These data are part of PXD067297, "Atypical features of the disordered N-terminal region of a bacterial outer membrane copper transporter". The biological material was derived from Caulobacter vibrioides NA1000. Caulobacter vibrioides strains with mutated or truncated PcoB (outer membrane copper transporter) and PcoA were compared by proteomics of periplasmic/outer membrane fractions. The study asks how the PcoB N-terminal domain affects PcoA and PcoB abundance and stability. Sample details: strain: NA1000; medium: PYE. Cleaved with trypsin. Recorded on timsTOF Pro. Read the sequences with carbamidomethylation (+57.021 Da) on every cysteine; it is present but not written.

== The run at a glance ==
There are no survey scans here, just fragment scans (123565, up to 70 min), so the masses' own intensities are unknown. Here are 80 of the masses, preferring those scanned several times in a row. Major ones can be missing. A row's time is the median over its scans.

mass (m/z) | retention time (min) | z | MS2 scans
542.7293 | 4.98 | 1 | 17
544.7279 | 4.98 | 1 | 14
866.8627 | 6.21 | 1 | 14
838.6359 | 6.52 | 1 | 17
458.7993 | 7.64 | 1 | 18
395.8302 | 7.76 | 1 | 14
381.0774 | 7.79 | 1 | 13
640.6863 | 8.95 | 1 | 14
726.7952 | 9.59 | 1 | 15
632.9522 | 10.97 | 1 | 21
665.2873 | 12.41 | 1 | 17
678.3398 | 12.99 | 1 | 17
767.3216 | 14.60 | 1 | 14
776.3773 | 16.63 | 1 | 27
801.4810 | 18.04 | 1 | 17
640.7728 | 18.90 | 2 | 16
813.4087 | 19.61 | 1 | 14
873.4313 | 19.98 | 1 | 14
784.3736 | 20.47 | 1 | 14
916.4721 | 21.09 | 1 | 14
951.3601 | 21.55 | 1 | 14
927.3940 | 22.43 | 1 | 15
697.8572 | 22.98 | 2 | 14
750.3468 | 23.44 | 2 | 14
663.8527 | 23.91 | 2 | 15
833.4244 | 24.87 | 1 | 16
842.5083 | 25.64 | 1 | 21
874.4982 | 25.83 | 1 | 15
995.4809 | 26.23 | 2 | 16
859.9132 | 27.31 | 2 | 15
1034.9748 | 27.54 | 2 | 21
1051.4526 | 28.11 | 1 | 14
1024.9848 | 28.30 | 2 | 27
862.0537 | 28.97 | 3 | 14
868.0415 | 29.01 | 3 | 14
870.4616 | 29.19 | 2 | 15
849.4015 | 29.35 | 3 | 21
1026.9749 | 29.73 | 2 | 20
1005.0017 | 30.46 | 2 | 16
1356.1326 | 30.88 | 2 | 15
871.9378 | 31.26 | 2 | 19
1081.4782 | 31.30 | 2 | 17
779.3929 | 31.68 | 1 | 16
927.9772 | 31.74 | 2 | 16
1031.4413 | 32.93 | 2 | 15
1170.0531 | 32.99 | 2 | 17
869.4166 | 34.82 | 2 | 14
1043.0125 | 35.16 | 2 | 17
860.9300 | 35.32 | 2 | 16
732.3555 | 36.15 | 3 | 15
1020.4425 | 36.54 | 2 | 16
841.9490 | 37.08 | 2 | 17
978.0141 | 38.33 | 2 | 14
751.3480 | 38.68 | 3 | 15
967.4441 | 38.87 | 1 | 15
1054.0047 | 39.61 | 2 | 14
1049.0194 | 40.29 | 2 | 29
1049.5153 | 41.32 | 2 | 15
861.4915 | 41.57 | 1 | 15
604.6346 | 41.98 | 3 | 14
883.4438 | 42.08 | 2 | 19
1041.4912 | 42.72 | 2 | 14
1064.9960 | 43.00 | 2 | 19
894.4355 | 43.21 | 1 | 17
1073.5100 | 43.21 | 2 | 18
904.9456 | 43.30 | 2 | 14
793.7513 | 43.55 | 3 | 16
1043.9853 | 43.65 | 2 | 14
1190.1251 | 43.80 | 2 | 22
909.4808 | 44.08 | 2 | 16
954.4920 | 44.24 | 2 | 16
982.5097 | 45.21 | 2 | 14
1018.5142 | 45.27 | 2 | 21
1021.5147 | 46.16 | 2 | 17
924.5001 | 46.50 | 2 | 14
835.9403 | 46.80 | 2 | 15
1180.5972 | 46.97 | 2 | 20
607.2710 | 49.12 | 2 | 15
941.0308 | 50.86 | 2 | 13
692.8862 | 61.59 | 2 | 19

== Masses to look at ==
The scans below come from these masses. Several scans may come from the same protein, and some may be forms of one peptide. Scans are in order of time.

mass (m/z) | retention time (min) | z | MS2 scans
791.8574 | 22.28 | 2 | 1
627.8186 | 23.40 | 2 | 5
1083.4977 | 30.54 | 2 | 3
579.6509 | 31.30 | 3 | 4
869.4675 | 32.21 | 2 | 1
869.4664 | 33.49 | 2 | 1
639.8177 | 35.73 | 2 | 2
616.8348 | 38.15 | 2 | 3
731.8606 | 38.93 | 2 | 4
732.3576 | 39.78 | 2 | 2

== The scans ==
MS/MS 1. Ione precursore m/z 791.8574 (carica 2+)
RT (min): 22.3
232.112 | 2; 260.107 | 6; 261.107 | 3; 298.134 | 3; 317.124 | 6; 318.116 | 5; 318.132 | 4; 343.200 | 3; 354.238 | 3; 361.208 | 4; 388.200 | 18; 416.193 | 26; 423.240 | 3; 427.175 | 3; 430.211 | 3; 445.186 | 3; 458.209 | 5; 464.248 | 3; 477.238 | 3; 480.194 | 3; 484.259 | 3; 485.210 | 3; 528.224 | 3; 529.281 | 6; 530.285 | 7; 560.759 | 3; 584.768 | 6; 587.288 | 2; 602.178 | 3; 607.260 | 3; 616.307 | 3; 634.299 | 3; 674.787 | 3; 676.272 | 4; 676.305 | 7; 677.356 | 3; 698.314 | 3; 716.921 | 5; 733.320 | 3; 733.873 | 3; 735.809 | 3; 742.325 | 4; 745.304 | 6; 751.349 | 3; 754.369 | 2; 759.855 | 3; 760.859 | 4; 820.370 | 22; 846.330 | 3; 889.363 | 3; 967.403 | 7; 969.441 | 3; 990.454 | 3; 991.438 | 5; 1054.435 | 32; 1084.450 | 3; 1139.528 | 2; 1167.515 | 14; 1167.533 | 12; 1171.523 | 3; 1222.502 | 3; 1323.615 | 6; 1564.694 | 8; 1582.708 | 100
Peptide matches:
#1 VCGVISM(ox)GSEADVDK 0.99
From: Aldehyde dehydrogenase (CCNA_00424, A0A0H3C6U9)
Assignments: 232.112 is a(2), 260.107 is b(2), 317.124 is b(3), 343.200 is y(3)-H2O, 361.208 is y(3), 388.200 is a(4), 416.193 is b(4), 430.211 is int(CGVI), 529.281 is b(5), 616.307 is b(6), 676.305 is y(6), 733.320 is y(14)-H2O++, 742.325 is y(14)++, 759.855 is precursor-CH4SO++, 820.370 is b(8), 967.403 is y(9), 1054.435 is y(10), 1167.515 is y(11), 1222.502 is b(12), 1323.615 is y(13), 1582.708 is precursor

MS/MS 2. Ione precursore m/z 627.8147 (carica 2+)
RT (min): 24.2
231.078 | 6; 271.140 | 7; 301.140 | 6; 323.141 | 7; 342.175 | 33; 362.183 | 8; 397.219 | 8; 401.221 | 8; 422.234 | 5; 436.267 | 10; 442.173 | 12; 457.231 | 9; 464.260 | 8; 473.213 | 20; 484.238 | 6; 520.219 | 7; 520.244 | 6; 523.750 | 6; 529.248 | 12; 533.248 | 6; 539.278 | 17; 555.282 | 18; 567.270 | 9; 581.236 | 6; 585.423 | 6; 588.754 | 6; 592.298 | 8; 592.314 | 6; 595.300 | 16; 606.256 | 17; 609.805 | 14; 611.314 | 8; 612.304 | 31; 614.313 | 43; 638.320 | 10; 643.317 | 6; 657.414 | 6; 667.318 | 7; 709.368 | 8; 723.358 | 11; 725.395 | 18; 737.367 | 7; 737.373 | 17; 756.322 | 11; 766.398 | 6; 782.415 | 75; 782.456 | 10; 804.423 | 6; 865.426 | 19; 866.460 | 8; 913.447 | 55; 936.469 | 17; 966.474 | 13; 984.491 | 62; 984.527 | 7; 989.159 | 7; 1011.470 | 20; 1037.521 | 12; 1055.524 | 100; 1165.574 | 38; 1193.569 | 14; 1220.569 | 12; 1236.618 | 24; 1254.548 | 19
Peptide matches:
#1 AQAAMGIGHVQTA 0.99
From: Aldehyde dehydrogenase (CCNA_00424, A0A0H3C6U9)
Assignments: 271.140 is b(3), 342.175 is b(4), 457.231 is y(9)++, 473.213 is b(5), 484.238 is y(10)-NH3++, 555.282 is y(5), 592.298 is y(12)++, 612.304 is y(6), 643.317 is b(7), 725.395 is y(7), 782.415 is y(8), 913.447 is y(9), 936.469 is b(10), 966.474 is y(10)-H2O, 984.491 is y(10), 1037.521 is y(11)-H2O, 1055.524 is y(11), 1165.574 is b(12)

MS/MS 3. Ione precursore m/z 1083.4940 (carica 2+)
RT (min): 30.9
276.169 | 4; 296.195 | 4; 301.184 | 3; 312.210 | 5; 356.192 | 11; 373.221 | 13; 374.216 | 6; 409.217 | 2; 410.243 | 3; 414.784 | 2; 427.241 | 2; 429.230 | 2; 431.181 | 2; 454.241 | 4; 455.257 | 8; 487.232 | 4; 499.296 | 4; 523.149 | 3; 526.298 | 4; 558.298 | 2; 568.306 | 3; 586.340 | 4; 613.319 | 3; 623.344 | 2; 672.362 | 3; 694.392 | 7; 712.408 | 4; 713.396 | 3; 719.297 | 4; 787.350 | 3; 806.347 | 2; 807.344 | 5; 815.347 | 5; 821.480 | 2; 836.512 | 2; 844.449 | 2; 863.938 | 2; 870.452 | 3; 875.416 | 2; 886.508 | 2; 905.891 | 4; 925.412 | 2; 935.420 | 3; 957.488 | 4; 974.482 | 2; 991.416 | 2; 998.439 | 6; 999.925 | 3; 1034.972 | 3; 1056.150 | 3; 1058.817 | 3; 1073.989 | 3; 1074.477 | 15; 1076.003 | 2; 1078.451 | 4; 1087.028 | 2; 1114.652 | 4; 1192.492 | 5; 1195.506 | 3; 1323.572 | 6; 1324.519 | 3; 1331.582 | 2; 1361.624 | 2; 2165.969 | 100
Peptide matches:
#1 AVAGGVASVMMNSGQ(deam)SCNAPTR 0.90
From: Aldehyde dehydrogenase (CCNA_00424, A0A0H3C6U9)
Assignments: 276.169 is y(2), 356.192 is b(5), 373.221 is y(3), 455.257 is b(6), 526.298 is b(7), 558.298 is y(5), 613.319 is b(8), 694.392 is b(9)-H2O, 712.408 is b(9), 787.350 is y(7)-H2O, 905.891 is y(17)++, 925.412 is y(18)-H2O++, 974.482 is b(11), 991.416 is y(9), 998.439 is y(20)++, 1074.477 is precursor-H2O++, 1078.451 is y(10), 1192.492 is y(11), 1361.624 is b(15), 2165.969 is precursor

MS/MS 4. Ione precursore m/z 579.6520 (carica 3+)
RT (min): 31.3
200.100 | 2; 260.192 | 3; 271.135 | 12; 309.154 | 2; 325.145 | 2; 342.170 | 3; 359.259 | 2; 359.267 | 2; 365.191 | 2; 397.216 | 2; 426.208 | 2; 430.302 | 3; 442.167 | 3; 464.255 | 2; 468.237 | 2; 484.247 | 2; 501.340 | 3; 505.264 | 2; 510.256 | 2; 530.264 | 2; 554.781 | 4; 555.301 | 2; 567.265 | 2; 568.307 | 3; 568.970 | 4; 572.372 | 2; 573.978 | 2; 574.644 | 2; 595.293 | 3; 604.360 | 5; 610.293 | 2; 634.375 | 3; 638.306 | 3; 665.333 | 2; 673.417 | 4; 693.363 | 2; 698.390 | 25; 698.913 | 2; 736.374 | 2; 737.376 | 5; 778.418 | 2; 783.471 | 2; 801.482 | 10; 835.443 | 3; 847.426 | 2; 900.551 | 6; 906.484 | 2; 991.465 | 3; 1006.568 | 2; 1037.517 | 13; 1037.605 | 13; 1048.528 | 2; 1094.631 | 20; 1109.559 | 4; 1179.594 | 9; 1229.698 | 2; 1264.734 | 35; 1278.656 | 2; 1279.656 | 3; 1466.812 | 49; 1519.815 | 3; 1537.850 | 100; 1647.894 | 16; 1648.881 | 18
Against scan 2, this peptide measures about 482.32 Da heavier. The peaks in common include that scan's b(3). Shifted by that mass, divided by the ion's charge: that scan's y(5) to 1037.605 (y(10) here), y(6) to 1094.631 (y(11) here), y(8) to 1264.734 (y(13) here), y(9)++ to 698.390 (y(14)++ here), y(10) to 1466.812 (y(15) here).
Peptide matches:
#1 AQAAMGIGHVQTAAAVLK 0.99
From: Aldehyde dehydrogenase (CCNA_00424, A0A0H3C6U9)
Assignments: 200.100 is b(2), 260.192 is y(2), 271.135 is b(3), 325.145 is b(4)-NH3, 359.267 is y(3), 365.191 is int(HVQ), 430.302 is y(4), 501.340 is y(5), 572.372 is y(6), 573.978 is precursor-NH3+++, 604.360 is y(12)++, 610.293 is b(13)-NH3++, 673.417 is y(7), 698.390 is y(14)++, 783.471 is y(8)-H2O, 801.482 is y(8), 900.551 is y(9), 1037.605 is y(10), 1094.631 is y(11), 1264.734 is y(13), 1466.812 is y(15), 1537.850 is y(16), 1647.894 is y(17)-H2O, 1648.881 is y(17)-NH3

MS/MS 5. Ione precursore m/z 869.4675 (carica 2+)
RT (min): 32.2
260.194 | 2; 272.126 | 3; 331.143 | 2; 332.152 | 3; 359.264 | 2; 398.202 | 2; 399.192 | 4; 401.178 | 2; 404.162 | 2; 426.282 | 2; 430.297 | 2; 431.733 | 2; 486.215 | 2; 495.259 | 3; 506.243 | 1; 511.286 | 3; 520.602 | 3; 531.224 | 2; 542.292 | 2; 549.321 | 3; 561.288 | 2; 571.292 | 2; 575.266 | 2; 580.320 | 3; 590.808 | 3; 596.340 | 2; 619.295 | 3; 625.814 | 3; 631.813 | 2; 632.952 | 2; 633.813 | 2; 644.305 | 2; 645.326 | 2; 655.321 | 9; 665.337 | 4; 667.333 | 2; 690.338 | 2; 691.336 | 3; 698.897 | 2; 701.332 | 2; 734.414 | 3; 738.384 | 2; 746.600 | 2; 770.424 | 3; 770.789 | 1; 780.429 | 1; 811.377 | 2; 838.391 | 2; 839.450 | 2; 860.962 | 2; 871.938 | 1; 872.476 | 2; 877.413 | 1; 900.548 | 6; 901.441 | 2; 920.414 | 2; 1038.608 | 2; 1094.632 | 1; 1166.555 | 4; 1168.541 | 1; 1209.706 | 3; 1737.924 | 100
Compared with scan 4, the neutral mass is about 0.99 Da heavier. Shared peaks include scan 4's y(2), y(3), y(4), y(9) and y(11). Moved by the same mass: scan 4's b(3) to 272.126.
Peptide matches:
#1 AQ(deam)AAMGIGHVQTAAAVLK 0.90
From: Aldehyde dehydrogenase (CCNA_00424, A0A0H3C6U9)
Assignments: 260.194 is y(2), 272.126 is b(3), 359.264 is y(3), 430.297 is y(4), 531.224 is b(6), 575.266 is b(12)-NH3++, 619.295 is b(13)++, 644.305 is b(7), 690.338 is b(15)++, 701.332 is b(8), 838.391 is b(9), 860.962 is precursor-NH3++, 900.548 is y(9), 920.414 is b(10)-NH3, 1094.632 is y(11), 1166.555 is b(12), 1737.924 is precursor

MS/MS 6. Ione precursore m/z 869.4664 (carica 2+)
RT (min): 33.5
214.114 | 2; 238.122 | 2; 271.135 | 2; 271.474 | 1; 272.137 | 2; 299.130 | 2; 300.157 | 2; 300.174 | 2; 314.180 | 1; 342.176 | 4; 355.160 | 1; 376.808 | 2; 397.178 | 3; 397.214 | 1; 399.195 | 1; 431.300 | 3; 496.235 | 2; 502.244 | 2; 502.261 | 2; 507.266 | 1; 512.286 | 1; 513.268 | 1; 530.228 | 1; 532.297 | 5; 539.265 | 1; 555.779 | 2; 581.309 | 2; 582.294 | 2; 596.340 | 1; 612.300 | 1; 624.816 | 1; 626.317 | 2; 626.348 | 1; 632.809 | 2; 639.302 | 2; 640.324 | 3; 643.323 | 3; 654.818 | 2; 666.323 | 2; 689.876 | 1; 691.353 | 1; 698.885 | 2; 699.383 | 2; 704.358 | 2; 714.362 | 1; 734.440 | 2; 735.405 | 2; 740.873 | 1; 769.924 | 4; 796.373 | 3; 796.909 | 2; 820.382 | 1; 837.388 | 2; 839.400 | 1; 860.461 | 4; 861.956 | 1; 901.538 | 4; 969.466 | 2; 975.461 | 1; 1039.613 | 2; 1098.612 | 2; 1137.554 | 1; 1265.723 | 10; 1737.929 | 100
Peptide matches: no peptide assigned

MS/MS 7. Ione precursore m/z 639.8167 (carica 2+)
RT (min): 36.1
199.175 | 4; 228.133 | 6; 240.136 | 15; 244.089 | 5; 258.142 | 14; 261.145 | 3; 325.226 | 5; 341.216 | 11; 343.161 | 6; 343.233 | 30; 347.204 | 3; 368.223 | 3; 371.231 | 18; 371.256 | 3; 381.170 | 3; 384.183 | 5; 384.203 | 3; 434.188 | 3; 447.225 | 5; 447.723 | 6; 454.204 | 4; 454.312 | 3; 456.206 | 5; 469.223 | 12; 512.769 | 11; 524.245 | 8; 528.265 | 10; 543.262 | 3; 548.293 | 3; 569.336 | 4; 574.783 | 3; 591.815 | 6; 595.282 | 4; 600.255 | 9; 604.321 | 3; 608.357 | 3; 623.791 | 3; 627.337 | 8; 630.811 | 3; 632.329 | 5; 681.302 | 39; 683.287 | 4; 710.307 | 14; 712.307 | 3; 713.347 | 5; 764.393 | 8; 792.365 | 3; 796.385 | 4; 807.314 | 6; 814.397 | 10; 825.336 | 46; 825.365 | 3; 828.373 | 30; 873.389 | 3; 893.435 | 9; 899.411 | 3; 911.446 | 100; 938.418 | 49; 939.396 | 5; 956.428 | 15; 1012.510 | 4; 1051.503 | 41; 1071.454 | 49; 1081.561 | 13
Peptide matches:
#1 NIILDDADFSR 0.99
From: Aldehyde dehydrogenase (CCNA_00424, A0A0H3C6U9)
Assignments: 228.133 is b(2), 341.216 is b(3), 524.245 is y(4), 595.282 is y(5), 630.811 is precursor-H2O++, 710.307 is y(6), 825.336 is y(7), 938.418 is y(8), 1051.503 is y(9)

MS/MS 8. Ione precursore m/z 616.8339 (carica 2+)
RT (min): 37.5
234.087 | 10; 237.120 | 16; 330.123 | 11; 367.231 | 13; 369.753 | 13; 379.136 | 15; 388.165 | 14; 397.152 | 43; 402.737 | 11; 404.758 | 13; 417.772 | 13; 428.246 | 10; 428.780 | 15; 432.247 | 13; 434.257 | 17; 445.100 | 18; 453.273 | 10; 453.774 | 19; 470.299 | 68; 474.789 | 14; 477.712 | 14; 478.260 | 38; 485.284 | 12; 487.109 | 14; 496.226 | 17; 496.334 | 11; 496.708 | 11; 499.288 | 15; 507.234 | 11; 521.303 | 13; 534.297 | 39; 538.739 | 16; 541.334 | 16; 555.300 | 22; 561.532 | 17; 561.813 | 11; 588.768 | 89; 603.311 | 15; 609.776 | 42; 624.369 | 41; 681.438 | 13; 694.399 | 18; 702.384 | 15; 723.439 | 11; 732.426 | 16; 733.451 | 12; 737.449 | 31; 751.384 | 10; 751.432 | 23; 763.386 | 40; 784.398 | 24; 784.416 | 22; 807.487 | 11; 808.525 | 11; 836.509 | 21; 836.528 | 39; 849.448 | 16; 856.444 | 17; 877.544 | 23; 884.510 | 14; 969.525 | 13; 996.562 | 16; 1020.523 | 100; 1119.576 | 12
Peptide matches:
#1 IVKEPIGVCAF 0.98
From: Aldehyde dehydrogenase (CCNA_00424, A0A0H3C6U9)
Assignments: 237.120 is y(2), 388.165 is int(GVCA), 397.152 is y(3), 453.273 is b(4)-NH3, 470.299 is b(4), 496.226 is y(4), 534.297 is b(10)++, 737.449 is b(7), 763.386 is y(7), 836.528 is b(8), 996.562 is b(9), 1020.523 is y(9), 1119.576 is y(10)

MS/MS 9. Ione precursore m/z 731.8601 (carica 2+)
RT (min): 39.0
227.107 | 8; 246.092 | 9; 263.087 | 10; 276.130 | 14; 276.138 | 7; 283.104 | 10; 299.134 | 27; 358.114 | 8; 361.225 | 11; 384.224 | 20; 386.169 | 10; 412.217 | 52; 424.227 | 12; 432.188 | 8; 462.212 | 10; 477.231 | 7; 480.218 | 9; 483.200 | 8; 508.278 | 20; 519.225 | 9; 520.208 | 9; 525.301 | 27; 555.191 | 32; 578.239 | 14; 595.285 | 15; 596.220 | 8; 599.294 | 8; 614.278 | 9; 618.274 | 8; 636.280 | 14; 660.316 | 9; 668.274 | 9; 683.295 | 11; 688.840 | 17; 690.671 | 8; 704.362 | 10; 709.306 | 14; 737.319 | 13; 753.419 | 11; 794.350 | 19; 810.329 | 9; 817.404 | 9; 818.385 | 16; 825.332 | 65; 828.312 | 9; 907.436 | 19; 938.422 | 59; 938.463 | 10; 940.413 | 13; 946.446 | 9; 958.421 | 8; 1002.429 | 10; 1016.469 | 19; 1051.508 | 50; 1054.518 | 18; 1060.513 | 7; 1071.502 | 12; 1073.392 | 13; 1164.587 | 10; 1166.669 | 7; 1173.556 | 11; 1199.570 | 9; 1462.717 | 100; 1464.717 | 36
Relative to scan 7, the neutral mass is about 184.09 Da heavier. Recurring here: that scan's y(5), y(7), y(8) and y(9). Shifted by that mass: that scan's b(2) to 412.217 (b(4) here), b(3) to 525.301 (b(5) here).
Peptide matches:
#1 SPNIILDDADFSR 0.99
From: Aldehyde dehydrogenase (CCNA_00424, A0A0H3C6U9)
Assignments: 299.134 is b(3), 384.224 is a(4), 412.217 is b(4), 508.278 is b(5)-NH3, 525.301 is b(5), 595.285 is y(5), 753.419 is b(7), 825.332 is y(7), 938.422 is y(8), 1051.508 is y(9), 1054.518 is b(10), 1164.587 is y(10), 1462.717 is precursor

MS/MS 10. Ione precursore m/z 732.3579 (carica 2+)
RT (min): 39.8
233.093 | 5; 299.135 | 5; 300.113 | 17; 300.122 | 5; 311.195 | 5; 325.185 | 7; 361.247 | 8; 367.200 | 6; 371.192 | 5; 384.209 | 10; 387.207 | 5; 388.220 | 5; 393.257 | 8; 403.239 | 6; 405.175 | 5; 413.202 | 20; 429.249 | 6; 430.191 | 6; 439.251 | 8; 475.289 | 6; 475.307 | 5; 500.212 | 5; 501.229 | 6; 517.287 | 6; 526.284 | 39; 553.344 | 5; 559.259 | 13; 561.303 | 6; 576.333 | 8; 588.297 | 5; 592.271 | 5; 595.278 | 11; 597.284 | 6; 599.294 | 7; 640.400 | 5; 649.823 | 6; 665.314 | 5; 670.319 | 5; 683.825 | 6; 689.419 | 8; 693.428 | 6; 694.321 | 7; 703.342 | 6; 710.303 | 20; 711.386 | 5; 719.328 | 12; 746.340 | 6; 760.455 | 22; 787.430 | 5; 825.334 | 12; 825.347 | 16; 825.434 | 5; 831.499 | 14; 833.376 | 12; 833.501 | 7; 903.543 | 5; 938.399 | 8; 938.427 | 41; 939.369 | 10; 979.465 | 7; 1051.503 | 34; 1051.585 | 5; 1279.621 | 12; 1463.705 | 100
Compared with scan 9, the neutral mass is about 1.00 Da heavier. Recurring here: that scan's y(5), y(7), y(8) and y(9). Shifted by that mass: scan 9's b(3) to 300.122, b(4) to 413.202, b(5) to 526.284.
Peptide matches:
#1 SPN(deam)IILDDADFSR 0.95
From: Aldehyde dehydrogenase (CCNA_00424, A0A0H3C6U9)
Assignments: 300.122 is b(3), 413.202 is b(4), 439.251 is int(PN(deam)II), 526.284 is b(5), 595.278 is y(5), 710.303 is y(6), 825.334 is y(7), 938.427 is y(8), 1051.503 is y(9), 1279.621 is y(11), 1463.705 is precursor

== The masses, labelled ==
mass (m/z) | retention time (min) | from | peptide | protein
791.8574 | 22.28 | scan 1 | VCGVISM(ox)GSEADVDK | Aldehyde dehydrogenase (A0A0H3C6U9)
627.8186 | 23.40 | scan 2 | AQAAMGIGHVQTA | Aldehyde dehydrogenase (A0A0H3C6U9)
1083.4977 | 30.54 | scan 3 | AVAGGVASVMMNSGQ(deam)SCNAPTR | Aldehyde dehydrogenase (A0A0H3C6U9)
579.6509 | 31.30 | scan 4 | AQAAMGIGHVQTAAAVLK | Aldehyde dehydrogenase (A0A0H3C6U9)
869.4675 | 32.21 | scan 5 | AQ(deam)AAMGIGHVQTAAAVLK | Aldehyde dehydrogenase (A0A0H3C6U9)
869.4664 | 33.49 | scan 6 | not assigned | -
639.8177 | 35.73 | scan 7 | NIILDDADFSR | Aldehyde dehydrogenase (A0A0H3C6U9)
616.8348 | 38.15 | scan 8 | IVKEPIGVCAF | Aldehyde dehydrogenase (A0A0H3C6U9)
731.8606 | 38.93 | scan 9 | SPNIILDDADFSR | Aldehyde dehydrogenase (A0A0H3C6U9)
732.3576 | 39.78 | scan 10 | SPN(deam)IILDDADFSR | Aldehyde dehydrogenase (A0A0H3C6U9)

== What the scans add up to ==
- Scans 1, 2, 3, 4, 5, 7, 8, 9 and 10: 7 peptides of Aldehyde dehydrogenase (CCNA_00424, A0A0H3C6U9). These scans cover residues 32-46, 102-119, 132-142 and 250-284 of its 479 residues.